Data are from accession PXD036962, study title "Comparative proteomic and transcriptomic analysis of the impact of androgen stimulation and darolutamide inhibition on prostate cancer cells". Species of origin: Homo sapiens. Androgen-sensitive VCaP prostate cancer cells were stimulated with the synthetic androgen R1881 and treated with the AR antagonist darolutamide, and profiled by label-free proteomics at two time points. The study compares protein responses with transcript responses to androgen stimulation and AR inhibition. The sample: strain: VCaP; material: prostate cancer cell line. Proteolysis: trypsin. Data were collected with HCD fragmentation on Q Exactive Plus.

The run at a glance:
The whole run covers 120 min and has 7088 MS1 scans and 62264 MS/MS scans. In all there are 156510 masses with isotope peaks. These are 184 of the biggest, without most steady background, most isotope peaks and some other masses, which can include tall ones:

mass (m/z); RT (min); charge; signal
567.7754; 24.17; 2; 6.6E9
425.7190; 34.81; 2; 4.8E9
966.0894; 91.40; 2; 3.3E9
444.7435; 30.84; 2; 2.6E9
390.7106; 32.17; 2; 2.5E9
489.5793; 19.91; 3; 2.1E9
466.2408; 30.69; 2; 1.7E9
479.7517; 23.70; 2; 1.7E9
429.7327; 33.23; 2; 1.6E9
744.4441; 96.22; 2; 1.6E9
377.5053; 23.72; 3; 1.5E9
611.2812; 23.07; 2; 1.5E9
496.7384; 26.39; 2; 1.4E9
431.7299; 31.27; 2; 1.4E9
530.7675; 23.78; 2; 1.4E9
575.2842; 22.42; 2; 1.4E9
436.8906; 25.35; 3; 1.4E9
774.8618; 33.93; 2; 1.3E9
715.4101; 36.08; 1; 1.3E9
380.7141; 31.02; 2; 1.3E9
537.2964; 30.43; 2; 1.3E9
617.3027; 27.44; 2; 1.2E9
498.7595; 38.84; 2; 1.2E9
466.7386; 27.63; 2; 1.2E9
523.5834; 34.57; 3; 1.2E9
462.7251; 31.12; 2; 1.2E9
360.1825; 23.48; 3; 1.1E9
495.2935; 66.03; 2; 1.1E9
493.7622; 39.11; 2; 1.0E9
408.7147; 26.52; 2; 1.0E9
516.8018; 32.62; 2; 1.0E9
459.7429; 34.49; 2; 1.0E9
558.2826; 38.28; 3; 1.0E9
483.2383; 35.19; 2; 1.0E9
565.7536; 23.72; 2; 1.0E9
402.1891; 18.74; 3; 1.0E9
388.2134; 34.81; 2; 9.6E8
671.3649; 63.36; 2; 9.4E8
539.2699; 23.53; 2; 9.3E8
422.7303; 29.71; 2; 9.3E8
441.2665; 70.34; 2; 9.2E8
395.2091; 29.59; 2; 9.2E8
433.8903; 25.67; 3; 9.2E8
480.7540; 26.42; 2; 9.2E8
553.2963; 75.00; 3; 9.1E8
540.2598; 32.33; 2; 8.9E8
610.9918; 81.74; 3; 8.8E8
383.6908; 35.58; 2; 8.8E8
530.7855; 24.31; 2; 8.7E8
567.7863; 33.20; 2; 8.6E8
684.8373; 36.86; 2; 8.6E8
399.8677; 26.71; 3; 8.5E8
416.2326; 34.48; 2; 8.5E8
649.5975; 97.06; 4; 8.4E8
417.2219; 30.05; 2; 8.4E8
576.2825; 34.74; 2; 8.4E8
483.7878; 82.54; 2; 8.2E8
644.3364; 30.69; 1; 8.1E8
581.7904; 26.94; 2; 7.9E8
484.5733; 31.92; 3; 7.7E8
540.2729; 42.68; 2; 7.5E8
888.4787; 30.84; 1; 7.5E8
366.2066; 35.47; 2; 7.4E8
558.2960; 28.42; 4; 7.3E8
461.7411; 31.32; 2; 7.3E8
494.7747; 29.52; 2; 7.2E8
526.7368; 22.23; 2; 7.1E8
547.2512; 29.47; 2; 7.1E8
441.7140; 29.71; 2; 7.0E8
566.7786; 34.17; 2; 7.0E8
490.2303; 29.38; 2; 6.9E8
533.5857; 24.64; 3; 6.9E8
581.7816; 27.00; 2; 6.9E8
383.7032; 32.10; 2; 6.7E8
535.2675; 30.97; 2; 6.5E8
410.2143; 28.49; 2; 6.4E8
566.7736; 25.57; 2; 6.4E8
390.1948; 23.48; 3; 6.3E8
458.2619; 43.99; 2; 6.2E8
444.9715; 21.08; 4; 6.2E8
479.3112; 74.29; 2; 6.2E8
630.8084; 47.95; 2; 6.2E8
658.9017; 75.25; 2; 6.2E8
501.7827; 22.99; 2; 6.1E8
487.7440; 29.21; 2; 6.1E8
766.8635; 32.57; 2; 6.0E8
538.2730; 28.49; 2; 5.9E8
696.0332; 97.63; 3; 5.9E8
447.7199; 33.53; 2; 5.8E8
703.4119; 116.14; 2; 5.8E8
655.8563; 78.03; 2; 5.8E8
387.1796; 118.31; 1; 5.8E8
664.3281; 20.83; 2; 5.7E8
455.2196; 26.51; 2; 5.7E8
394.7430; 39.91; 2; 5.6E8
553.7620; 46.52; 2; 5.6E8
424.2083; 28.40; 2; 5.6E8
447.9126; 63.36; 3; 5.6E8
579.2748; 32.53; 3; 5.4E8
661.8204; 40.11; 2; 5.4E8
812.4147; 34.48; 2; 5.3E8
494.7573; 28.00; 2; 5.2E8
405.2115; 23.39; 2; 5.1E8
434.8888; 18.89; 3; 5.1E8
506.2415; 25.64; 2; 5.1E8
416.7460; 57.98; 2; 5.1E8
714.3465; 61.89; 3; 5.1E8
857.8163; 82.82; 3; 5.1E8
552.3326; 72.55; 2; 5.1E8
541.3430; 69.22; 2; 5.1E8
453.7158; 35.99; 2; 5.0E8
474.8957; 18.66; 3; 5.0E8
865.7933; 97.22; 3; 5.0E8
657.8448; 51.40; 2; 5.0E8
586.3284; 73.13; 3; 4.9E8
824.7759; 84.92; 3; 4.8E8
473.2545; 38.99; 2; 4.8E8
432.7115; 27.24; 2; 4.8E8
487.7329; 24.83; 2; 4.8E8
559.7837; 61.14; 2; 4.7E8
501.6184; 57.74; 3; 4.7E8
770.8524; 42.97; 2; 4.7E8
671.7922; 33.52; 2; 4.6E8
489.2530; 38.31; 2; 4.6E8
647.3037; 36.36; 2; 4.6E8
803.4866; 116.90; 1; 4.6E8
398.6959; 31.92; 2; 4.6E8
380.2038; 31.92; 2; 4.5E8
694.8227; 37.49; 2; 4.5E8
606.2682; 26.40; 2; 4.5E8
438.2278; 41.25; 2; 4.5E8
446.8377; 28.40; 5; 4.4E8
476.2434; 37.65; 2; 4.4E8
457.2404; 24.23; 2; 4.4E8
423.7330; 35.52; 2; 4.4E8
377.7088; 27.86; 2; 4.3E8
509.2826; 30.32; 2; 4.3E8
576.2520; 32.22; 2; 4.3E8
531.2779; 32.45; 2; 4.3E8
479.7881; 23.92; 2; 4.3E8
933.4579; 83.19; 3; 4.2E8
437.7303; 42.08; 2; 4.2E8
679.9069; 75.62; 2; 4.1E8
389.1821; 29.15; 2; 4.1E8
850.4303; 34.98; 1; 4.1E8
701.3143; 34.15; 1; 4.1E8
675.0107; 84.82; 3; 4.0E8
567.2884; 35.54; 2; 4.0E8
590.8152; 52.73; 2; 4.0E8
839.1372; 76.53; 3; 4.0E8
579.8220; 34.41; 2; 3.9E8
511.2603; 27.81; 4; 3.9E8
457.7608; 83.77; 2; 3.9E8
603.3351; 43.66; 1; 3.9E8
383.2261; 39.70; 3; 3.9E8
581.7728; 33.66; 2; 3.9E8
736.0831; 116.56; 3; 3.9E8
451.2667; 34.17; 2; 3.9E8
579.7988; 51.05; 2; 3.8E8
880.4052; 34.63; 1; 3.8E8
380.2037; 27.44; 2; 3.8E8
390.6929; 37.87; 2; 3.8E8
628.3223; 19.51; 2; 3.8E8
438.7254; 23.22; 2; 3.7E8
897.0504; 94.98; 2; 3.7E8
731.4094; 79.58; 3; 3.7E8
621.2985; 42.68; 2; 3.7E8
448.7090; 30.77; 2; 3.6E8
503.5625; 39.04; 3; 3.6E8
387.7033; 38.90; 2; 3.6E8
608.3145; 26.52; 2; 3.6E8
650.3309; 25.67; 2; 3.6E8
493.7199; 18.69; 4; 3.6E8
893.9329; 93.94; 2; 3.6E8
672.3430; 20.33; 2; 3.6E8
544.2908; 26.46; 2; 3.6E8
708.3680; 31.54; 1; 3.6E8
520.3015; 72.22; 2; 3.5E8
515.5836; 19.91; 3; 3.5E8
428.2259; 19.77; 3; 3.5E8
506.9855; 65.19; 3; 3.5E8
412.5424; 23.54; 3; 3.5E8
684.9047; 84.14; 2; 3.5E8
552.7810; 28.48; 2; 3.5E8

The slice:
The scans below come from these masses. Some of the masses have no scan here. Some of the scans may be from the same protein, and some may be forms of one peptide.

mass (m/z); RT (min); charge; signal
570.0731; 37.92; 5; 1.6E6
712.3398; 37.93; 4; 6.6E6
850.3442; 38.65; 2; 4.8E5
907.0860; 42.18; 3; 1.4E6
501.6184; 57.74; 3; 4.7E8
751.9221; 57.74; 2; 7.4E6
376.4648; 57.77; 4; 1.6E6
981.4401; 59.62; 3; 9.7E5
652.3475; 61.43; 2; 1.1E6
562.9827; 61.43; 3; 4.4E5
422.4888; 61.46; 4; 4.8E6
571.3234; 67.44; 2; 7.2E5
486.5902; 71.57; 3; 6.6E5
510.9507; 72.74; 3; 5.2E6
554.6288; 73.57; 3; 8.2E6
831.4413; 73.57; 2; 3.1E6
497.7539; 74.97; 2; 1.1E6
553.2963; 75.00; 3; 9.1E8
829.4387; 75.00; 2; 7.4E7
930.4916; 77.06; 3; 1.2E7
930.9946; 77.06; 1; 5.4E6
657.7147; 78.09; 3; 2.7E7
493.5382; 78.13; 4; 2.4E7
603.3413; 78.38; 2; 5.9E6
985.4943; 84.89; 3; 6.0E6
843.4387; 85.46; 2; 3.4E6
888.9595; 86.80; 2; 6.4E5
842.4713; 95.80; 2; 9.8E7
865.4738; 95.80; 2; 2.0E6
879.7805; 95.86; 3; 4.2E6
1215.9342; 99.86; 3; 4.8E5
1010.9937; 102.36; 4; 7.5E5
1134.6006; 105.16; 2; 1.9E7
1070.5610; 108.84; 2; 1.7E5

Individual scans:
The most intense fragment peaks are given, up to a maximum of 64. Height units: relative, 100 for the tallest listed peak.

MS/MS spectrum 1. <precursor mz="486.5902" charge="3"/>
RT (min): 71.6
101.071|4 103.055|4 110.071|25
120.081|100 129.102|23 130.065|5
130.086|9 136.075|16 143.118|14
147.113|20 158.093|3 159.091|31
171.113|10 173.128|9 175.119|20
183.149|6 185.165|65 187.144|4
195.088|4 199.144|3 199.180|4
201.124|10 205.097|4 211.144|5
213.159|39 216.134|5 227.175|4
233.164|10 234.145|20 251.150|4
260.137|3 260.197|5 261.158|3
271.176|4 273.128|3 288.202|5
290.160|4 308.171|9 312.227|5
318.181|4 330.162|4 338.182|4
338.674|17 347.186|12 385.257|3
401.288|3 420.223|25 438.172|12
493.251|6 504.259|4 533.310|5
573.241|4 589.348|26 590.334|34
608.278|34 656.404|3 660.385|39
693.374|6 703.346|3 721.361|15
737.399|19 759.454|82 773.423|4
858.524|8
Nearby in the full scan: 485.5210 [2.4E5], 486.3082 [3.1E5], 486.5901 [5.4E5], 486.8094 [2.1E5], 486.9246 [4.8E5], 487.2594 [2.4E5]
Peak identities: y1 +K (147.113) | y2 +S (234.145) | y3 +W (420.223) | y4 +I (533.310) | y5 +G (590.334) | y6 +F (737.399) | b2 +GL (171.113) | b3 +H (308.171) | b5 +GQ (493.251) | b6 +D (608.278) | b7 +L (721.361) | y1-H2O (129.102) | y1-NH3 (130.086) | y2-H2O (216.134) | b3-H2O (290.160) | b4-H2O (347.186) | b7-H2O (703.346) | a2 (143.118) | int. HG (195.088) | int. FG (205.097) | int. LF-CO (233.164) | int. LH (251.150) | int. LF (261.158) | int. LFG (318.181) | int. HGQD (438.172) | int. FGIW (504.259) | immonium Q (101.071) | immonium H (110.071) | immonium F (120.081) | immonium W (159.091)
Candidate: GLHGQDLFGIWSK
Confidence: 99%
Source protein: Prostatic acid phosphatase (ACP3, P15309)

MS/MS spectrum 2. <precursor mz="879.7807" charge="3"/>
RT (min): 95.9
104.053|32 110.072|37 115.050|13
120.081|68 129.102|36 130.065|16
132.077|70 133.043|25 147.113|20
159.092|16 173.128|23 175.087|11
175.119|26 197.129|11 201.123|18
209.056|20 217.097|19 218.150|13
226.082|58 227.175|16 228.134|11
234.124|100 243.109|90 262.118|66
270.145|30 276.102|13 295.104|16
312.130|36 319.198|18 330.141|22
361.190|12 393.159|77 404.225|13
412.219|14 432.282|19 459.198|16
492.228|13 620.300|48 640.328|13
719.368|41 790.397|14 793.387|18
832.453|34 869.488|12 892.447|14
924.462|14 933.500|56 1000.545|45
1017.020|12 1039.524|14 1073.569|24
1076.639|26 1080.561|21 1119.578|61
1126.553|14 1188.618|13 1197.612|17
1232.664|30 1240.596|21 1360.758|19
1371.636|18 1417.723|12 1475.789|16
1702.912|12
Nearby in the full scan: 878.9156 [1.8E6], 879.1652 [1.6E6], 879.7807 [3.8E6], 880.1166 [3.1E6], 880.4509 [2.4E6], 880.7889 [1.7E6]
Peak identities: y1 +K (147.113) | y2 +A (218.150) | y3 +T (319.198) | y4 +L (432.282) | y10 (1076.639) | y19++ (1017.020) | y20++ +I (1073.569) | y22++ +MV (1188.618) | b2 +NF (262.118) | b3 +M (393.159) | b4 +V (492.228) | y1-H2O (129.102) | y2-NH3 (201.123) | a2 (234.124) | immonium M (104.053) | immonium H (110.072) | immonium F (120.081)
Candidate: NFMVINSVAFDHADPSIFTVLTAK
Confidence: 90%
Source protein: Homogentisate 1,2-dioxygenase (HGD, Q93099)
Probable second peptide in the scan: NQSFC[+57.0215]PTVNLDKLWTLVSEQTR [z=3] - y1 (175.119) | b2 (243.109) | b3 (330.141) | y3 (404.225) | y5 (620.300) | y6 (719.368) | y7 (832.453) | y8 (933.500) | y9 (1119.578) | y10 (1232.664) | y11 (1360.758) | y12 (1475.789) | y14 (1702.912)

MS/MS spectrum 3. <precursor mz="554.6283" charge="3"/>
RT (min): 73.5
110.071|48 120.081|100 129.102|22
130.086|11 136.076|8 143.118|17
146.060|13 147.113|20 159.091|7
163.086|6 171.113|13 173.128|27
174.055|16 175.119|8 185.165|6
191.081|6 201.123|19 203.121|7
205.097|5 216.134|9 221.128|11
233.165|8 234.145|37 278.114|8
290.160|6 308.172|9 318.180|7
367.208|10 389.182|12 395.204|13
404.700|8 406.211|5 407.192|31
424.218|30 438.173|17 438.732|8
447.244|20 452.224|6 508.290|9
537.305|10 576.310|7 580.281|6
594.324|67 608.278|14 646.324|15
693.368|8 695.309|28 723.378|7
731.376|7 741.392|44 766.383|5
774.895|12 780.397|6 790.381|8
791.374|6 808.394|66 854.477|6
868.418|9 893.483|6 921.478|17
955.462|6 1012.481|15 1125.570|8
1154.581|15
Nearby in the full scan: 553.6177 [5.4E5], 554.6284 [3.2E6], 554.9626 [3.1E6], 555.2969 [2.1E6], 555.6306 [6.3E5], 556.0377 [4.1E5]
Peak identities: y1 +K (147.113) | y2 +S (234.145) | y3 +W[+3.9949] (424.218) | y4 +I (537.305) | y5 +G (594.324) | y6 +F (741.392) | y7 +L (854.477) | y10 +GQD (1154.581) | y11++ +H (646.324) | y13++ +GL (731.376) | y14++ +S (774.895) | b2 +LS (201.123) | b5 +GLH (508.290) | b7 +GQ (693.368) | b8 +D (808.394) | b8++ (404.700) | b9 +L (921.478) | b11 +FG (1125.570) | y1-H2O (129.102) | y1-NH3 (130.086) | y2-H2O (216.134) | y3-H2O (406.211) | y3-NH3 (407.192) | y5-H2O (576.310) | y6-H2O (723.378) | y14-NH3++ (766.383) | b8-H2O (790.381) | b8-NH3 (791.374) | a2 (173.128) | a8 (780.397) | a9 (893.483) | int. GL-CO (143.118) | int. GL (171.113) | int. FG (205.097) | int. W[+3.9949]S (278.114) | int. GLH (308.172) | int. LFG (318.180) | int. SGLH (395.204) | int. HGQD (438.173) | immonium H (110.071) | immonium F (120.081) | immonium W (159.091)
Candidate: LSGLHGQDLFGIW[+3.9949]SK
Confidence: 90%
Source protein: Prostatic acid phosphatase (ACP3, P15309)

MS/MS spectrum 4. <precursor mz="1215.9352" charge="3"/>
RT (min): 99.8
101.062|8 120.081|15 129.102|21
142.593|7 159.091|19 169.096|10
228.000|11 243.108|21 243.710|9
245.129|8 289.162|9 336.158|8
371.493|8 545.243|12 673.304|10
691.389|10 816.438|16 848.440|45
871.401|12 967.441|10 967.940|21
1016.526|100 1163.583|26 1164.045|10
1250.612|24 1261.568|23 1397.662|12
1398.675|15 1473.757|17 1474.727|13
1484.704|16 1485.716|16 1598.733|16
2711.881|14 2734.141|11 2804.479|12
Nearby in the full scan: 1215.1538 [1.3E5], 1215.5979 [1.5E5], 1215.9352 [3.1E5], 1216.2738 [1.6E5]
Peak identities: y8 (848.440) | y10 +PA (1016.526) | y11 +F (1163.583) | y12 +S (1250.612) | y13 +F (1397.662) | y14 +S (1484.704) | b8 (816.438) | b12 (1261.568) | b17++ (967.441) | b25++ (1398.675) | y1-H2O (129.102) | int. PA (169.096) | int. NQ (243.108) | int. PFWN (545.243) | int. PFWNQ (673.304) | immonium F (120.081) | immonium W (159.091) | b17++ isotope (967.940) | y14 isotope (1485.716)
Candidate: KLSGTESISENDPFWNQLLSFSFPAPTSSSELK picked at isotope +2
Confidence: 85%
Source protein: Dymeclin (DYM, Q7RTS9)

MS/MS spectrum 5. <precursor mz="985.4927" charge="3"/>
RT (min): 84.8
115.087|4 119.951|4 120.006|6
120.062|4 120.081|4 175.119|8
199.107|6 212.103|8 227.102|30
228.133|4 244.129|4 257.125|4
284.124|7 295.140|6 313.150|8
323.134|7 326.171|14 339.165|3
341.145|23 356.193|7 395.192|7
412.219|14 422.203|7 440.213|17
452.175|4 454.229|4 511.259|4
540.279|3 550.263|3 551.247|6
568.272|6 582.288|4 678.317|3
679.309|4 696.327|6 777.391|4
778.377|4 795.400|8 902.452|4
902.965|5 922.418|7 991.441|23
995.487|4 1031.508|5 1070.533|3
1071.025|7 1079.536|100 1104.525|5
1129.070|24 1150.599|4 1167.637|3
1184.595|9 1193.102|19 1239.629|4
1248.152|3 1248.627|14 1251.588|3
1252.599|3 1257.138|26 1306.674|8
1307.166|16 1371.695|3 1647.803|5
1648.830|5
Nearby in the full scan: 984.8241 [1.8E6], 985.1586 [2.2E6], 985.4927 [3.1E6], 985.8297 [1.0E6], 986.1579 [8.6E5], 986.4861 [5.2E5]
Peak identities: nothing assigned
Candidate: no peptide assigned

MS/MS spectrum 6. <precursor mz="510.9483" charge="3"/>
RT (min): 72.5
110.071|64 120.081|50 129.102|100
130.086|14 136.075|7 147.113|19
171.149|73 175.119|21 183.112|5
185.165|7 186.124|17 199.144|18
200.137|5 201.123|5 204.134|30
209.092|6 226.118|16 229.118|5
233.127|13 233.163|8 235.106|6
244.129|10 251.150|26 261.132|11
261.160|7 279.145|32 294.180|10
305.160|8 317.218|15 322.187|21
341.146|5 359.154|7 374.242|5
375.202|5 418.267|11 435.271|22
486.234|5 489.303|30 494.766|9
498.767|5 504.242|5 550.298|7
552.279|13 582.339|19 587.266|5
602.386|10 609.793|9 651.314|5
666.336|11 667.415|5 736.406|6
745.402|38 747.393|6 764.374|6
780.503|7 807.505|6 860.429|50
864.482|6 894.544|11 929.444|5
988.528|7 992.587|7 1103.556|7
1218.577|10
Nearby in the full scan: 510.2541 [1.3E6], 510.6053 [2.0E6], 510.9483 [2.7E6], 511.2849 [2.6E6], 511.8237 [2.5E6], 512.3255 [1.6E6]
Peak identities: y1 +K (147.113) | y2 +G (204.134) | y3 +L (317.218) | y4 +T (418.267) | y5 +A (489.303) | y6 +I (602.386) | y8 +DF (864.482) | b2 +[+27.9949]-LH (279.145) | b7 (929.444) | y1-H2O (129.102) | y1-NH3 (130.086) | y2-H2O (186.124) | y4-NH3++ (201.123) | b2-H2O (261.132) | b6-H2O (764.374) | a2 (251.150) | int. PYKD (504.242) | int. PYKDF (651.314) | immonium H (110.071) | immonium F (120.081) | immonium Y (136.075)
Candidate: [+27.9949]-LHPYKDFIATLGK
Confidence: 85%
Source protein: Prostatic acid phosphatase (ACP3, P15309)

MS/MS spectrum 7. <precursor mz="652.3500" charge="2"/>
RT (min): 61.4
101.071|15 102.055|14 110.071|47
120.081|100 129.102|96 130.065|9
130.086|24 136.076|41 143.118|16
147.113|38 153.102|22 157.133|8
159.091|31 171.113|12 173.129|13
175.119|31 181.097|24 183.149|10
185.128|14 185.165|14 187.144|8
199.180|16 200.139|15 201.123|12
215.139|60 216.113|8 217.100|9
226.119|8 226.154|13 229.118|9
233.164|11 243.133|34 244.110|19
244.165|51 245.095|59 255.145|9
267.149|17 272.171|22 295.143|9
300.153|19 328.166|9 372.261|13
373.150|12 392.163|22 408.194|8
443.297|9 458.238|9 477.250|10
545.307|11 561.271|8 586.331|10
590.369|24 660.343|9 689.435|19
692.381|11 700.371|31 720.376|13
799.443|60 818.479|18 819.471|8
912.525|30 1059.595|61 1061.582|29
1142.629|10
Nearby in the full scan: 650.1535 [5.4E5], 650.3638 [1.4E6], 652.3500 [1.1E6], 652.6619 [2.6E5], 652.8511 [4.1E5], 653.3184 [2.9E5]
Peak identities: y1 +R (175.119) | y2 +P (272.171) | y5 +TNV (586.331) | y6 +N (700.371) | y7 +V (799.443) | y8 +I (912.525) | y9 +F (1059.595) | b2 +PM[+15.9949] (245.095) | b3 +F (392.163) | y2-NH3 (255.145) | y10-CH4SO (1142.629) | b2-CH4SO (181.097) | b3-CH4SO (328.166) | a2 (217.100) | int. M[+15.9949]FI (408.194) | immonium F (120.081)
Candidate: PM[+15.9949]FIVNTNVPR
Confidence: 75%
Source protein: Macrophage migration inhibitory factor (MIF, P14174), if the peptide is right

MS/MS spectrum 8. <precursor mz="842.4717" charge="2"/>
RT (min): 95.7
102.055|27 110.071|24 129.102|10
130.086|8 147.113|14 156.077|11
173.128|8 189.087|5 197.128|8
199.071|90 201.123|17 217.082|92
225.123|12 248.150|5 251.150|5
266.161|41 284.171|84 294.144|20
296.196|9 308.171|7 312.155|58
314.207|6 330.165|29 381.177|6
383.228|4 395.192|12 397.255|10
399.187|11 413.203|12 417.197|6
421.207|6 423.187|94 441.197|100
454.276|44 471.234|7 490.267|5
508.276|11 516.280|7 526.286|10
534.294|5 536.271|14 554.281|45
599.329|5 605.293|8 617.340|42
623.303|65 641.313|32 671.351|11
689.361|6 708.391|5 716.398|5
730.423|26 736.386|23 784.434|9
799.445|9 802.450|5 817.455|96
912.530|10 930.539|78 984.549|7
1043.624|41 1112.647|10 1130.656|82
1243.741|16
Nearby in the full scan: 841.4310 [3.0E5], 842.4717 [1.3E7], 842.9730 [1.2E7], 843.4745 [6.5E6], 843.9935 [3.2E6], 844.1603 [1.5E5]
Peak identities: y1 +K (147.113) | y2 +H (284.171) | y3 +I (397.255) | y4 +G (454.276) | y5 +Y (617.340) | y6 +L (730.423) | y7 +S (817.455) | y8 +L (930.539) | y9 +L (1043.624) | y10 +S (1130.656) | y11 +L (1243.741) | b3 +ELS (330.165) | b4 +E[-18.0106] (441.197) | b5 +L (554.281) | b6 +S (641.313) | y1-H2O (129.102) | y1-NH3 (130.086) | y2-H2O (266.161) | y7-H2O (799.445) | y8-H2O (912.530) | y10-H2O (1112.647) | b2-H2O (225.123) | b3-H2O (312.155) | b4-H2O (423.187) | b5-H2O (536.271) | b6-H2O (623.303) | b7-H2O (736.386) | a1 (102.055) | a4 (413.203) | a5 (526.286) | int. LS-CO (173.128) | int. SE[-18.0106] (199.071) | int. LS (201.123) | int. IH (251.150) | int. LSL-H2O (296.196) | int. GIH (308.171) | int. LSL (314.207) | int. SE[-18.0106]LS (399.187) | int. SLYG (421.207) | int. YGIH (471.234) | immonium H (110.071)
Candidate: ELSE[-18.0106]LSLLSLYGIHK
Confidence: 40%
Next best: E[-18.0106]LSELSLLSLYGIHK, 25%; ELS[-18.0106]ELSLLSLYGIHK, 25%
Same sequence; the site is what is uncertain.
Source protein: Prostatic acid phosphatase (ACP3, P15309)

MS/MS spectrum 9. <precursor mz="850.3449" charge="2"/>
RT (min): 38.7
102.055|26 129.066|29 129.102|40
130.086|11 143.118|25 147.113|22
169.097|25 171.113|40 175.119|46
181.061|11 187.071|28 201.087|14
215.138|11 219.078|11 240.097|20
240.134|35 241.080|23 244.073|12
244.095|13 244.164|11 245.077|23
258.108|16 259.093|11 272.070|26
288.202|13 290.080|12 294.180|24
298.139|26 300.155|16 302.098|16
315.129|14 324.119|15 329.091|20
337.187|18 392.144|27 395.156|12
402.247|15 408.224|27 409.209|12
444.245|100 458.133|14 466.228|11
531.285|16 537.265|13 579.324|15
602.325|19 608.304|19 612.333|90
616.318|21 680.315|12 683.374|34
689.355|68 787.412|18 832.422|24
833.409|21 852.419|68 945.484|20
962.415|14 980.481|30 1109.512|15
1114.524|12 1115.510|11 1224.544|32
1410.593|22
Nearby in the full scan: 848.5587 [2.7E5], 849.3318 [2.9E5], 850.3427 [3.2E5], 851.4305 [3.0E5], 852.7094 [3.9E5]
Peak identities: y1 +R (175.119) | y2 +L (288.202) | y3 +N (402.247) | y4 +E (531.285) | y5 +A (602.325) | y6 +S (689.355) | y7 +Y (852.419) | y8 +Q (980.481) | y9 +E (1109.512) | y10 +D (1224.544) | y12 +GE (1410.593) | b2 +EC[+57.0215] (290.080) | b2-H2O (272.070) | b3-H2O (329.091) | b4-H2O (458.133) | a1 (102.055) | int. GED (302.098) | int. AEN (315.129)
Candidate: EC[+57.0215]GEDEQYSAENLR
Confidence: 99%
Source protein: Ubiquitin carboxyl-terminal hydrolase 54 (USP54, Q70EL1)

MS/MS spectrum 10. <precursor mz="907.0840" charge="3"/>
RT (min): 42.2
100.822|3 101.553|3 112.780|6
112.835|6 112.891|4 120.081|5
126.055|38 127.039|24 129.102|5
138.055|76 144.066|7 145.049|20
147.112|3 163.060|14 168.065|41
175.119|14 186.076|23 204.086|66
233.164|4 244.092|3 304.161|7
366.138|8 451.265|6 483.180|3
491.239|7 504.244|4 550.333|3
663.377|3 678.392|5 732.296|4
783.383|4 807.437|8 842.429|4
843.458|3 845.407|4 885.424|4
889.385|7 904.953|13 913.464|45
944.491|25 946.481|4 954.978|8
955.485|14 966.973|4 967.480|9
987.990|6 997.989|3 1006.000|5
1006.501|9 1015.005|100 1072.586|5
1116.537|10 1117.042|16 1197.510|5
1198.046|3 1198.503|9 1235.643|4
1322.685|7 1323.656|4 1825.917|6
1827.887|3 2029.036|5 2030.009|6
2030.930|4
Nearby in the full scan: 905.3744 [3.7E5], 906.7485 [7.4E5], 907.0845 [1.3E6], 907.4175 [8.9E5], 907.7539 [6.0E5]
Peak identities: y1 +R (175.119) | y3 +YI (451.265) | y4 +V (550.333) | y5 +Q (678.392) | y6 +E (807.437) | y7 +H (944.491) | y8 +K (1072.586) | y9 +Y (1235.643) | y10 +S (1322.685) | y12++ +NE (783.383) | b4 (504.244) | a2 (233.164) | HexNAc fragment (138.055) | HexNAc fragment (144.066) | HexNAc-2H2O (168.065) | HexNAc-H2O (186.076) | HexNAc (204.086) | HexHexNAc (366.138) | Y0++ (913.464) | Y1++ (1015.005) | Y2++ (1116.537) | Y0 (1825.917) | int. NE (244.092) | immonium F (120.081) | Y2++ isotope (1117.042)
Candidate: FLN[+892.3172]ESYKHEQVYIR picked at isotope +1
Confidence: 90%
Source protein: Prostatic acid phosphatase (ACP3, P15309)

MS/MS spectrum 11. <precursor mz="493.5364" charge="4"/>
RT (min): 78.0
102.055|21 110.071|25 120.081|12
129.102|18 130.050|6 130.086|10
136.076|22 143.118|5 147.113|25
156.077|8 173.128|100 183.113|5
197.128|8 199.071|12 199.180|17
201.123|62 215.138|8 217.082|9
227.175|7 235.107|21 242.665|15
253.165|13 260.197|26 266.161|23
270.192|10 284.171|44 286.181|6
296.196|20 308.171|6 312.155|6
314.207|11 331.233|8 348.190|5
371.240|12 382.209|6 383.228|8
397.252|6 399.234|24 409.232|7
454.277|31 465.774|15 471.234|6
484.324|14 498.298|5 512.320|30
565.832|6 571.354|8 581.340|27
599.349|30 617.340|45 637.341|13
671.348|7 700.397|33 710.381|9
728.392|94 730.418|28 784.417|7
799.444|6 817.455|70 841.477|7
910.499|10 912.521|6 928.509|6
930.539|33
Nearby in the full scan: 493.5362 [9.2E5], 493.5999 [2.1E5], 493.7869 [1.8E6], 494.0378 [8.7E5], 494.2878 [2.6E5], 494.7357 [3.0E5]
Peak identities: y1 +K (147.113) | y2 +H (284.171) | y3 +I (397.252) | y4 +G (454.277) | y5 +Y (617.340) | y6 +L (730.418) | y7 +S (817.455) | y7++ (409.232) | y8 +L (930.539) | y8++ (465.774) | y10++ +SL (565.832) | b2 +LR (270.192) | b3 +E (399.234) | b4 +L (512.320) | b5 +S (599.349) | b6 +E (728.392) | b7 +L (841.477) | b8 +S (928.509) | y1-H2O (129.102) | y1-NH3 (130.086) | y2-H2O (266.161) | y7-H2O (799.444) | y8-H2O (912.521) | b2-NH3 (253.165) | b3-NH3 (382.209) | b5-H2O (581.340) | b6-H2O (710.381) | b8-H2O (910.499) | a3 (371.240) | a4 (484.324) | a5 (571.354) | a6 (700.397) | int. LS-CO (173.128) | int. LS-H2O (183.113) | int. SE-H2O (199.071) | int. LL-CO (199.180) | int. LS (201.123) | int. SE (217.082) | int. LL (227.175) | int. LSL-H2O (296.196) | int. GIH (308.171) | int. LSL (314.207) | int. YGIH (471.234) | immonium E (102.055) | immonium H (110.071) | immonium Y (136.076)
Candidate: LRELSELSLLSLYGIHK
Confidence: 99%
Source protein: Prostatic acid phosphatase (ACP3, P15309)

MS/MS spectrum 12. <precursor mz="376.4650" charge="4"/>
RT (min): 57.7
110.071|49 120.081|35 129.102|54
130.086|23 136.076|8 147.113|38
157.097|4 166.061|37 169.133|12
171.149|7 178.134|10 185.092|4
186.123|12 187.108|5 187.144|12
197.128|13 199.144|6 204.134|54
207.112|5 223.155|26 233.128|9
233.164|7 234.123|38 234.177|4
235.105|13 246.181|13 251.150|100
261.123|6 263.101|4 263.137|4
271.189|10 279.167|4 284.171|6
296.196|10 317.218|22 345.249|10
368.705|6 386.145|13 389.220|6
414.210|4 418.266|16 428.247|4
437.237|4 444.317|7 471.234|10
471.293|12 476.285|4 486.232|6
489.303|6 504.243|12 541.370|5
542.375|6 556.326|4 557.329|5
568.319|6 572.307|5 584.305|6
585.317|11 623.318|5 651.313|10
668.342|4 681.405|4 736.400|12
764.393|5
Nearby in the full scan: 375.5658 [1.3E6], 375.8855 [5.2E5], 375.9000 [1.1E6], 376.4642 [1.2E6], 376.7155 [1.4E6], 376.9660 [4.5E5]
Compared with scan 6, this peptide measures about 27.99 Da lighter. The peaks in common include scan 6's y1, y2, y3, y4 and y5. Shifted by that mass: scan 6's b2 to 251.150.
Peak identities: y1 +K (147.113) | y2 +G (204.134) | y3 +L (317.218) | y4 +T (418.266) | y5 +A (489.303) | b2 +LH (251.150) | y1-H2O (129.102) | y1-NH3 (130.086) | y2-H2O (186.123) | y2-NH3 (187.108) | y5-H2O (471.293) | a2 (223.155) | int. PY-CO (233.128) | int. PY (261.123) | int. DF (263.101) | int. PYK (389.220) | int. PYKD (504.243) | int. PYKDF (651.313) | int. PYKDFI (764.393) | immonium H (110.071) | immonium F (120.081) | immonium Y (136.076)
Candidate: LHPYKDFIATLGK
Confidence: 99%
Source protein: Prostatic acid phosphatase (ACP3, P15309)
Probable second peptide in the scan: LHYGLPVVVK [z=3] - y2 (246.181) | y3 (345.249) | b3 (414.210) | y4 (444.317) | b4 (471.234) | y5 (541.370)

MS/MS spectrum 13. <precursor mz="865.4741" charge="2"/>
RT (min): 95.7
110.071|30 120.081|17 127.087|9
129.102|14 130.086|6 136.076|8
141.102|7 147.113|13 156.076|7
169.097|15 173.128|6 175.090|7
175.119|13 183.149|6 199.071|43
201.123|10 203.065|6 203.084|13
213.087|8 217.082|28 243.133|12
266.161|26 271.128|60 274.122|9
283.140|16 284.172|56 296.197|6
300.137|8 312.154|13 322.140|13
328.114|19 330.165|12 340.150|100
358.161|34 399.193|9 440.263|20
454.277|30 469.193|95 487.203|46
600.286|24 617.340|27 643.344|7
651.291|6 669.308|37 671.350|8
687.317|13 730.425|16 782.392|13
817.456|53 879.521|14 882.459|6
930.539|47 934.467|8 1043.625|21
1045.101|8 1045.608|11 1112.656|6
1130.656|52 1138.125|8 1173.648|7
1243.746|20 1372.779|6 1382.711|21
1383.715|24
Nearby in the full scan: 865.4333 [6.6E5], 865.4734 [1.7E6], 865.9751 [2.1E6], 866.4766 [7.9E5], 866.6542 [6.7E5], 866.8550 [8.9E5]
Compared with scan 11, the neutral mass is about 241.18 Da lighter. Recurring here: that scan's y1, y2, y4, y5, y6, y7 and y8. Shifted by that mass: that scan's b5 to 358.161 (b3 here), b6 to 487.203 (b4 here), b7 to 600.286 (b5 here), b8 to 687.317 (b6 here).
Peak identities: y1 +K (147.113) | y2 +H (284.172) | y4 +GI (454.277) | y5 +Y (617.340) | y6 +L (730.425) | y7 +S (817.456) | y8 +L (930.539) | y9 +L (1043.625) | y10 +S (1130.656) | y11 +L (1243.746) | y12 +E (1372.779) | b2 +[+27.9949]-EL (271.128) | b3 +S (358.161) | b4 +E (487.203) | b5 +L (600.286) | b6 +S (687.317) | y1-H2O (129.102) | y1-NH3 (130.086) | y2-H2O (266.161) | b3-H2O (340.150) | b4-H2O (469.193) | b6-H2O (669.308) | b7-H2O (782.392) | a2 (243.133) | a3 (330.165) | int. LS-CO (173.128) | int. SE-H2O (199.071) | int. LS (201.123) | int. SE (217.082) | immonium H (110.071) | immonium Y (136.076)
Candidate: [+27.9949]-ELSELSLLSLYGIHK
Confidence: 90%
Source protein: Prostatic acid phosphatase (ACP3, P15309)

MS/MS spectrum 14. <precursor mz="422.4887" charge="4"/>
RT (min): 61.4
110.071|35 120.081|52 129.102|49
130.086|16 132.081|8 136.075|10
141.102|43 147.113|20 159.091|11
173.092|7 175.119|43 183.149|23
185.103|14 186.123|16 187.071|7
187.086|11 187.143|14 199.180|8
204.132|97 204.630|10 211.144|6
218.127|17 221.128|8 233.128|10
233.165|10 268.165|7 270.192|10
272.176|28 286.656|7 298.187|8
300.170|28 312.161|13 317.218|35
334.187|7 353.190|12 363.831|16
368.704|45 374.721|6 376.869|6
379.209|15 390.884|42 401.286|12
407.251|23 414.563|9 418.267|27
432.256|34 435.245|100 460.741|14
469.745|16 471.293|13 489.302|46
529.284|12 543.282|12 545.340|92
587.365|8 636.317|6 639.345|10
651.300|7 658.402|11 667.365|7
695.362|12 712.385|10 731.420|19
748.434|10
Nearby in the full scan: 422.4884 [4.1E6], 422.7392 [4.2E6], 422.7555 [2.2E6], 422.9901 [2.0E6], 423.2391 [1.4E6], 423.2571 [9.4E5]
Compared with scan 6, the neutral mass is about 156.10 Da heavier. The peaks in common include scan 6's y1, y2, y3, y4 and y5. Moved by the same mass: scan 6's b2 to 435.245 (b3 here).
Peak identities: y1 +K (147.113) | y2 +G (204.132) | y3 +L (317.218) | y4 +T (418.267) | y5 +A (489.302) | b1 +[+27.9949]-R (185.103) | b2 +L (298.187) | b3 +H (435.245) | b3++ (218.127) | b5 +PY (695.362) | b7++ +KD (469.745) | b8++ +F (543.282) | y1-H2O (129.102) | y1-NH3 (130.086) | y2-H2O (186.123) | y5-H2O (471.293) | b7-H2O++ (460.741) | a2 (270.192) | a3 (407.251) | a5 (667.365) | int. AT (173.092) | immonium H (110.071) | immonium F (120.081) | immonium Y (136.075)
Candidate: [+27.9949]-RLHPYKDFIATLGK
Confidence: 85%
Source protein: Prostatic acid phosphatase (ACP3, P15309)

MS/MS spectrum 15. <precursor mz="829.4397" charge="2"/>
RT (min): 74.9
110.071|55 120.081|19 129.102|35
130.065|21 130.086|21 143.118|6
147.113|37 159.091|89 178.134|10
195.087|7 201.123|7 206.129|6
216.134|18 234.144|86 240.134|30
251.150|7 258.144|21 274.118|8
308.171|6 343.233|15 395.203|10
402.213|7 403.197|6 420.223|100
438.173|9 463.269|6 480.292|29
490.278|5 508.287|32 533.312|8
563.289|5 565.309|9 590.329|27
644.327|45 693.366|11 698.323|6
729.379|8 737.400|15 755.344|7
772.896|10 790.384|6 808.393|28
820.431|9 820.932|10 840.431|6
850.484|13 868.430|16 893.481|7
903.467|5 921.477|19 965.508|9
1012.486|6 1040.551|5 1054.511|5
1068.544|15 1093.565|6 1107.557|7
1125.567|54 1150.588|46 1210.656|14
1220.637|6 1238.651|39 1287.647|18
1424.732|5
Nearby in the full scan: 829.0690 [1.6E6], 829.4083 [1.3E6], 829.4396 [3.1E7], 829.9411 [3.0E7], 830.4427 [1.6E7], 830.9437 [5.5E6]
Relative to scan 3, this peptide measures about 4.00 Da lighter. The peaks in common include that scan's b2, b5, b7, b8, b9, b11, y1 and y2. Shifted by that mass: that scan's y3 to 420.223, y4 to 533.312, y5 to 590.329, y6 to 737.400, y7 to 850.484.
Peak identities: y1 +K (147.113) | y2 +S (234.144) | y3 +W (420.223) | y4 +I (533.312) | y5 +G (590.329) | y6 +F (737.400) | y7 +L (850.484) | y8 +D (965.508) | y9 +Q (1093.565) | y10 +G (1150.588) | y11 +H (1287.647) | y11++ (644.327) | y13++ +GL (729.379) | y14++ +S (772.896) | b2 +LS (201.123) | b3 +G (258.144) | b5 +LH (508.287) | b6 +G (565.309) | b7 +Q (693.366) | b8 +D (808.393) | b9 +L (921.477) | b10 +F (1068.544) | b11 +G (1125.567) | b11++ (563.289) | b12 +I (1238.651) | b13 +W (1424.732) | y1-H2O (129.102) | y1-NH3 (130.086) | y2-H2O (216.134) | y3-H2O (402.213) | y3-NH3 (403.197) | b3-H2O (240.134) | b5-H2O (490.278) | b8-H2O (790.384) | b9-H2O (903.467) | b11-H2O (1107.557) | b12-H2O (1220.637) | a5 (480.292) | a9 (893.481) | a10 (1040.551) | a12 (1210.656) | parent-H2O++ (820.431) | int. HG (195.087) | int. LH (251.150) | int. WS (274.118) | int. GLH (308.171) | int. SGLH (395.203) | int. HGQD (438.173) | immonium H (110.071) | immonium F (120.081) | immonium W (159.091) | parent-H2O++ isotope (820.932)
Candidate: LSGLHGQDLFGIWSK
Confidence: 99%
Source protein: Prostatic acid phosphatase (ACP3, P15309)

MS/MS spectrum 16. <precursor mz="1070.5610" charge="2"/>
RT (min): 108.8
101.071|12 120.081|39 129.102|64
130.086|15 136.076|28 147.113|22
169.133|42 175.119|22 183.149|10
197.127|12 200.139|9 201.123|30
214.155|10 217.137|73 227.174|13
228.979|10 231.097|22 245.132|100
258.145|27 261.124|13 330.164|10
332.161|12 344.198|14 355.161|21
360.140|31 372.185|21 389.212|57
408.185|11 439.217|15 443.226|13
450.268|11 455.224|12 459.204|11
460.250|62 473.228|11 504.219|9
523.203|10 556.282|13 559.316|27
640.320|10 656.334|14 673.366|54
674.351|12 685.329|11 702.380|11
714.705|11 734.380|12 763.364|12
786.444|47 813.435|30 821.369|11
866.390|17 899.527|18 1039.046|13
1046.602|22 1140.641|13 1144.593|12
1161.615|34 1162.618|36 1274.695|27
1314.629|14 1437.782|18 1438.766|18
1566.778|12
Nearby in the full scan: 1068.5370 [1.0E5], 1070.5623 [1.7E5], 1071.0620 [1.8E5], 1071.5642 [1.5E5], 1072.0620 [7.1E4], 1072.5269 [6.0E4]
Peak identities: y1 +K (147.113) | y3 +NQ (389.212) | y4 +A (460.250) | y5 +V (559.316) | y6 +N (673.366) | y7 +L (786.444) | y8 +L (899.527) | y9 +F (1046.602) | y10 +D (1161.615) | y11 +I (1274.695) | y12 +Y (1437.782) | b2 +LM (245.132) | b3 +V (344.198) | b7 (866.390) | y1-H2O (129.102) | y1-NH3 (130.086) | y2-NH3 (258.145) | y3-NH3 (372.185) | y4-NH3 (443.226) | y6-NH3 (656.334) | y10-NH3 (1144.593) | b5-H2O (556.282) | b6-H2O (685.329) | a2 (217.137) | int. VT (201.123) | int. LL (227.174) | int. TE (231.097) | int. VTE (330.164) | int. MVT (332.161) | int. TEE (360.140) | int. VTEE (459.204) | int. TEEY (523.203) | immonium Q (101.071) | immonium F (120.081) | immonium Y (136.076) | y10 isotope (1162.618)
Candidate: LMVTEEYIDFLLNVANQK
Confidence: 90%
Source protein: tRNA wybutosine-synthesizing protein 3 homolog (TYW3, Q6IPR3)

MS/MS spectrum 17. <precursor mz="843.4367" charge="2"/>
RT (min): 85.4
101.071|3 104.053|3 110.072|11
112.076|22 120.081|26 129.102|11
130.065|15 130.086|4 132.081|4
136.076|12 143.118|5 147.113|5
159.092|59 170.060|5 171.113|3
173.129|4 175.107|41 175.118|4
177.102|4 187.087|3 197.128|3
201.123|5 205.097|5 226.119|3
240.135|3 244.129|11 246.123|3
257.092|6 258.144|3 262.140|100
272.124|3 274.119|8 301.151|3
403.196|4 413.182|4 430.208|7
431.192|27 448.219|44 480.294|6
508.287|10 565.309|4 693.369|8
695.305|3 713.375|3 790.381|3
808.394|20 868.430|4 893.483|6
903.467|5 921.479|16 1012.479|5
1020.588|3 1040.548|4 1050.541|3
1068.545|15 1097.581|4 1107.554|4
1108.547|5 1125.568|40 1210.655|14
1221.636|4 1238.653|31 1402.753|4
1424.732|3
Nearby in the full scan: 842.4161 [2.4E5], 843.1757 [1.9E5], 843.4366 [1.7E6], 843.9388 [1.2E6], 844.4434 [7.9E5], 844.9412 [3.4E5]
Peak identities: y1 +K[+27.9949] (175.107) | y2 +S (262.140) | y3 +W (448.219) | b2 +LS (201.123) | b3 +G (258.144) | b5 +LH (508.287) | b6 +G (565.309) | b7 +Q (693.369) | b8 +D (808.394) | b9 +L (921.479) | b10 +F (1068.545) | b11 +G (1125.568) | b12 +I (1238.653) | b13 +W (1424.732) | y2-H2O (244.129) | y3-H2O (430.208) | y3-NH3 (431.192) | b3-H2O (240.135) | b8-H2O (790.381) | b9-H2O (903.467) | b10-H2O (1050.541) | b11-H2O (1107.554) | b11-NH3 (1108.547) | b12-NH3 (1221.636) | a2 (173.129) | a5 (480.294) | a9 (893.483) | a10 (1040.548) | a12 (1210.655) | int. GL-CO (143.118) | int. GL (171.113) | int. FG-CO (177.102) | int. FG (205.097) | int. WS-CO (246.123) | int. WS (274.119) | immonium Q (101.071) | immonium H (110.072) | immonium F (120.081) | immonium W (159.092)
Candidate: LSGLHGQDLFGIWSK[+27.9949]
Confidence: 45%
Next best: LSGLHGQDLFGIWS[+27.9949]K, 45%
Same sequence; the site is what is uncertain.
Source protein: Prostatic acid phosphatase (ACP3, P15309)

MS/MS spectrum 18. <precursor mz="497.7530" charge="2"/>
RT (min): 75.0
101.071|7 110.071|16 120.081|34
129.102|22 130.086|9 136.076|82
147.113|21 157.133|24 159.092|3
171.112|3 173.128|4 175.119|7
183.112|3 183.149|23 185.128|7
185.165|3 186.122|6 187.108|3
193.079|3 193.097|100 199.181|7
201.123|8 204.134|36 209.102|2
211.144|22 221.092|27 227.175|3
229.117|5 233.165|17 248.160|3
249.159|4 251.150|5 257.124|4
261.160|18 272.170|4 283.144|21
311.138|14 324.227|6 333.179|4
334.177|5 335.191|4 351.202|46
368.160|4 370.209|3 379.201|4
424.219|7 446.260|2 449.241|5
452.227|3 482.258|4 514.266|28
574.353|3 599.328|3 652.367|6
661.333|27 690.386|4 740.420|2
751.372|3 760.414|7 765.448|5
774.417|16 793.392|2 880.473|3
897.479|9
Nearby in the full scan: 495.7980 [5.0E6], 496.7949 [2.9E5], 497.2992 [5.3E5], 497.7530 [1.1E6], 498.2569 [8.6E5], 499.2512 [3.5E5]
Peak identities: y1 +K (147.113) | y2 +G (204.134) | y3 +F (351.202) | y4 +Y (514.266) | y5 +F (661.333) | y6 +L (774.417) | b2 +GY (221.092) | b3 +L (334.177) | y1-H2O (129.102) | y1-NH3 (130.086) | y2-H2O (186.122) | y2-NH3 (187.108) | y6-NH3++ (379.201) | a2 (193.097) | int. LF-CO (233.165) | int. LF (261.160) | int. FY-CO (283.144) | int. FY (311.138) | int. YFG (368.160) | immonium F (120.081) | immonium Y (136.076)
Candidate: GYLFYFGK
Confidence: 90%
Source protein: Leukemia inhibitory factor receptor (LIFR, P42702)
Probable second peptide in the scan: LDLGLFSTK [z=2] - b2 (229.117) | y2 (248.160) | y3 (335.191) | y4 (482.258) | y6 (652.367) | y7 (765.448) | y8 (880.473)

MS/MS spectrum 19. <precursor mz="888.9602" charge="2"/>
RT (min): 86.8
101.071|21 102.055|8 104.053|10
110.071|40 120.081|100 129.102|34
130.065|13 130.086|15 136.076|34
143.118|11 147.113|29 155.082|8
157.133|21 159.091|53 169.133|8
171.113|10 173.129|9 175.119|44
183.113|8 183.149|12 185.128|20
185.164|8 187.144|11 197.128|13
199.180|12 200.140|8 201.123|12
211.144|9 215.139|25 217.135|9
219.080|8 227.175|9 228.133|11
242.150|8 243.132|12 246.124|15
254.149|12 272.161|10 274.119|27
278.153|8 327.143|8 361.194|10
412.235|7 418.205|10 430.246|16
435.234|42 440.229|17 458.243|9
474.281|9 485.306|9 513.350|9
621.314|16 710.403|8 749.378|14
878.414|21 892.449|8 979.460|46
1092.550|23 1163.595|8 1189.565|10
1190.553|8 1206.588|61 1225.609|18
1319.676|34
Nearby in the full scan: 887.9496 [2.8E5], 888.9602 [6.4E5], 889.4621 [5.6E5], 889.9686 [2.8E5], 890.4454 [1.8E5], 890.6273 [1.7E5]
Peak identities: y1 +R (175.119) | y3 +PY (435.234) | y4 +W (621.314) | y5 +Q (749.378) | y6 +E (878.414) | y7 +T (979.460) | y8 +L (1092.550) | y9 +N (1206.588) | y10 +I (1319.676) | b2 +LA (185.128) | b3 +S (272.161) | b4 +W (458.243) | y3-NH3 (418.205) | y9-NH3 (1189.565) | b3-H2O (254.149) | b4-H2O (440.229) | a2 (157.133) | a4 (430.246) | int. LT-CO (187.144) | int. LT-H2O (197.128) | int. IN-CO (200.140) | int. LT (215.139) | int. IN (228.133) | int. SW-CO (246.124) | int. SW (274.119) | immonium Q (101.071) | immonium E (102.055) | immonium Y (136.076) | immonium W (159.091)
Candidate: LASWINLTEQWPYR
Confidence: 99%
Source protein: Kinase D-interacting substrate of 220 kDa (KIDINS220, Q9ULH0)

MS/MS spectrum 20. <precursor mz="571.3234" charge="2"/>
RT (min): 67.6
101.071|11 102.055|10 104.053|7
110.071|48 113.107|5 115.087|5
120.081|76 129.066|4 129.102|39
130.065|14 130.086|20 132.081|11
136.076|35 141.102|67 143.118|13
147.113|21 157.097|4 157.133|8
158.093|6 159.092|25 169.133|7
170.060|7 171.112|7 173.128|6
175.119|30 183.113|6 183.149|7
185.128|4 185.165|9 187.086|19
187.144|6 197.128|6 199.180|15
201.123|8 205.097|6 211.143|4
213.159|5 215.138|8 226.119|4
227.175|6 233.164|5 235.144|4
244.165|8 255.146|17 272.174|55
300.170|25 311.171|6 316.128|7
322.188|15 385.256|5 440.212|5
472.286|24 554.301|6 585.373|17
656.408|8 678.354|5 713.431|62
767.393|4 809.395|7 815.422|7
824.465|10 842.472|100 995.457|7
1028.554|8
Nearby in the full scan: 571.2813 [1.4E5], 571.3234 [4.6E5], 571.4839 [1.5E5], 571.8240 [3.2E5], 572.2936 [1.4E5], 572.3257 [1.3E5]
Peak identities: y1 +R (175.119) | y2 +P (272.174) | y3 +I (385.256) | y4 +S (472.286) | y5 +I (585.373) | y6 +A (656.408) | y7 +G (713.431) | y8 +E (842.472) | y9 +W (1028.554) | b2 +LW (300.170) | y1-NH3 (158.093) | y2-NH3 (255.146) | y8-H2O (824.465) | immonium E (102.055) | immonium W (159.092)
Candidate: LWEGAISIPR
Confidence: 99%
Source protein: Tripartite motif-containing protein 14 (TRIM14, Q14142)

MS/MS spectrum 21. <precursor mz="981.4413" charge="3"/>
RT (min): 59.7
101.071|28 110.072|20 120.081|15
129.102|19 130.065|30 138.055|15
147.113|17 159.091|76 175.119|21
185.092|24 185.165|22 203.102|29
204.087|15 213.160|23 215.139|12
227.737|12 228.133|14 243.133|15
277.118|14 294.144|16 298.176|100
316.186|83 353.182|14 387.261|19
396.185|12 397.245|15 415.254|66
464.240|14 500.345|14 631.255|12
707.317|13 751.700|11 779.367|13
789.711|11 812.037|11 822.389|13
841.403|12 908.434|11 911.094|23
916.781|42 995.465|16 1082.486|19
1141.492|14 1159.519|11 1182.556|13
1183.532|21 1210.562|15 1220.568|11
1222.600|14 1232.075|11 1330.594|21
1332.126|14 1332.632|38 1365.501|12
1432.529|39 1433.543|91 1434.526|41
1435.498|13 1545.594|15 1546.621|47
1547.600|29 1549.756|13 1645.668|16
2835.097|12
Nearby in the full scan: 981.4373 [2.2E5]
Peak identities: nothing assigned
Candidate: no peptide assigned

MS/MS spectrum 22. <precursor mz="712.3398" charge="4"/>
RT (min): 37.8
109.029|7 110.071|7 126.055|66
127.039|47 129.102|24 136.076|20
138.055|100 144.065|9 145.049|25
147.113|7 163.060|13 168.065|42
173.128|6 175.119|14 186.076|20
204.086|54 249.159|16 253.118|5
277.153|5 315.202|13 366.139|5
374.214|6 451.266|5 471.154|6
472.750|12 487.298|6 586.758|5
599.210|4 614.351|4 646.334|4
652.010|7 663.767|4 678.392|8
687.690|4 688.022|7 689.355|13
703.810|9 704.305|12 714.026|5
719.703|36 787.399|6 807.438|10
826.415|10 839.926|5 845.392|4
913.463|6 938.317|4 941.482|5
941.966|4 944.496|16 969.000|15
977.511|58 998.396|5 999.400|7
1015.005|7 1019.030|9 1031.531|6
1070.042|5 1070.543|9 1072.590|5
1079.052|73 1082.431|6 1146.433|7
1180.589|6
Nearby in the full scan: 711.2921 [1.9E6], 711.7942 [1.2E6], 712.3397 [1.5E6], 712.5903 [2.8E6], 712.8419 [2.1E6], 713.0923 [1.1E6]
Peak identities: y1 +R (175.119) | y3 +YI (451.266) | y5 +QV (678.392) | y6 +E (807.438) | y7 +H (944.496) | y7++ (472.750) | y8 +K (1072.590) | y13++ (839.926) | y14++ +F (913.463) | HexNAc fragment (138.055) | HexNAc fragment (144.065) | HexNAc-2H2O (168.065) | HexNAc-H2O (186.076) | HexNAc (204.086) | HexHexNAc (366.139) | Y0+++ (652.010) | Y1+++ (719.703) | Y2+++ (787.399) | Y0++ (977.511) | Y1++ (1079.052) | Y2++ (1180.589) | int. YI-CO (249.159) | int. YI (277.153) | immonium H (110.071) | immonium Y (136.076)
Candidate: KFLN[+892.3172]ESYKHEQVYIR
Confidence: 90%
Source protein: Prostatic acid phosphatase (ACP3, P15309)

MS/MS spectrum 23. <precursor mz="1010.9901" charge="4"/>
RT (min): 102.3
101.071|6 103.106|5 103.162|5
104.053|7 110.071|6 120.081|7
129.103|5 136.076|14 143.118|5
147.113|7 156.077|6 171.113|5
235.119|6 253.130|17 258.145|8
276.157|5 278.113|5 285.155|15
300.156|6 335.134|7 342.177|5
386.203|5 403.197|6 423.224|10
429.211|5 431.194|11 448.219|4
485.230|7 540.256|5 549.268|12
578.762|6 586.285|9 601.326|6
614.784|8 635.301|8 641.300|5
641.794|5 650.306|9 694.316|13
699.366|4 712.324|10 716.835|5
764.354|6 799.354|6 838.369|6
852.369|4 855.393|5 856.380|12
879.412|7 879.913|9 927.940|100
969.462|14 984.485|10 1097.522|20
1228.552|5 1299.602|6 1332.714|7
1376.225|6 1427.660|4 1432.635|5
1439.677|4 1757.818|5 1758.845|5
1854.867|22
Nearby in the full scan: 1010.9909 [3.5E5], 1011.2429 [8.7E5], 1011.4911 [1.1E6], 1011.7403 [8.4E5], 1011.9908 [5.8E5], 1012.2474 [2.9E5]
Peak identities: y1 +K (147.113) | y2 +E (276.157) | y3 +F (423.224) | y4 +Y (586.285) | y5 +L (699.366) | y14 (1757.818) | y14++ (879.412) | y15 +P (1854.867) | y15++ (927.940) | y16++ +L (984.485) | b7 (712.324) | b8 +S (799.354) | b9 +G (856.380) | b10 +L (969.462) | b10++ (485.230) | b11 +Q (1097.522) | b11++ (549.268) | b12 +M (1228.552) | b12++ (614.784) | b13 +A (1299.602) | b13++ (650.306) | b15++ +LD (764.354) | y1-H2O (129.103) | y2-H2O (258.145) | b7-H2O (694.316) | b9-H2O (838.369) | b11-H2O++ (540.256) | b13-H2O++ (641.300) | b13-NH3++ (641.794) | int. GL-CO (143.118) | int. GL (171.113) | int. YN (278.113) | int. NGL (285.155) | int. ALD (300.156) | int. YNG (335.134) | int. SGLQ (386.203) | int. PPYA (429.211) | int. MALD (431.194) | int. YNGL (448.219) | immonium Q (101.071) | immonium M (104.053) | immonium H (110.071) | immonium F (120.081) | immonium Y (136.076) | y14++ isotope (879.913)
Candidate: SAHDTTVSGLQMALDVYNGLLPPYASC[+57.0215]HLTELYFEK
Confidence: 90%
Source protein: Prostatic acid phosphatase (ACP3, P15309)

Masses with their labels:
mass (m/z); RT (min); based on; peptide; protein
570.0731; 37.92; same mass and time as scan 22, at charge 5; KFLN[+892.3172]ESYKHEQVYIR; ACP3
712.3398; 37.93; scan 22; KFLN[+892.3172]ESYKHEQVYIR; ACP3
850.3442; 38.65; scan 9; EC[+57.0215]GEDEQYSAENLR; USP54
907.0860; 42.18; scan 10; FLN[+892.3172]ESYKHEQVYIR picked at isotope +1; ACP3
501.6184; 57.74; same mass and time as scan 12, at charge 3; LHPYKDFIATLGK; ACP3
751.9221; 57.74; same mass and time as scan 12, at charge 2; LHPYKDFIATLGK; ACP3
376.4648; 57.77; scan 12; LHPYKDFIATLGK; ACP3
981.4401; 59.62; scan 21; unassigned; -
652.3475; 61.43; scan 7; PM[+15.9949]FIVNTNVPR (uncertain); MIF, if the peptide is right
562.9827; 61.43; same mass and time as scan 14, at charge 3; [+27.9949]-RLHPYKDFIATLGK; ACP3
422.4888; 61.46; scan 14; [+27.9949]-RLHPYKDFIATLGK; ACP3
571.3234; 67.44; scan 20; LWEGAISIPR; TRIM14
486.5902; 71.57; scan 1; GLHGQDLFGIWSK; ACP3
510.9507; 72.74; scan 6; [+27.9949]-LHPYKDFIATLGK; ACP3
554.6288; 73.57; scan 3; LSGLHGQDLFGIW[+3.9949]SK; ACP3
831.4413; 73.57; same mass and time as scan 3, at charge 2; LSGLHGQDLFGIW[+3.9949]SK; ACP3
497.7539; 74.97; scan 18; GYLFYFGK; LIFR
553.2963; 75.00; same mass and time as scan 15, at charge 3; LSGLHGQDLFGIWSK; ACP3
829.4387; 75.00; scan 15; LSGLHGQDLFGIWSK; ACP3
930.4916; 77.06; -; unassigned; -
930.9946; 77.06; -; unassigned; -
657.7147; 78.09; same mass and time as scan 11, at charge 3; LRELSELSLLSLYGIHK; ACP3
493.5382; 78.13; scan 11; LRELSELSLLSLYGIHK; ACP3
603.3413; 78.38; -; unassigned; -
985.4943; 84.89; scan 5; unassigned; -
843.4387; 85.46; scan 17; LSGLHGQDLFGIWSK[+27.9949] (site uncertain); ACP3
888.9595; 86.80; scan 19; LASWINLTEQWPYR; KIDINS220
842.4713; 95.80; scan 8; ELSE[-18.0106]LSLLSLYGIHK (site uncertain); ACP3
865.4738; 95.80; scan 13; [+27.9949]-ELSELSLLSLYGIHK; ACP3
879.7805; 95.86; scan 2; NFMVINSVAFDHADPSIFTVLTAK; HGD
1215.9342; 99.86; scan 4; KLSGTESISENDPFWNQLLSFSFPAPTSSSELK picked at isotope +2; DYM
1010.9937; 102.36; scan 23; SAHDTTVSGLQMALDVYNGLLPPYASC[+57.0215]HLTELYFEK; ACP3
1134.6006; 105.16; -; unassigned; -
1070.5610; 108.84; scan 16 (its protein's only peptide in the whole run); LMVTEEYIDFLLNVANQK; TYW3 (rests on one peptide)

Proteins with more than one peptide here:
- Scans 1, 3, 6, 8, 10, 11, 12, 13, 14, 15, 17, 22 and 23: 9 peptides of Prostatic acid phosphatase (ACP3, P15309). These scans cover residues 91-105, 180-208, 235-251 and 287-322 of its 386 residues.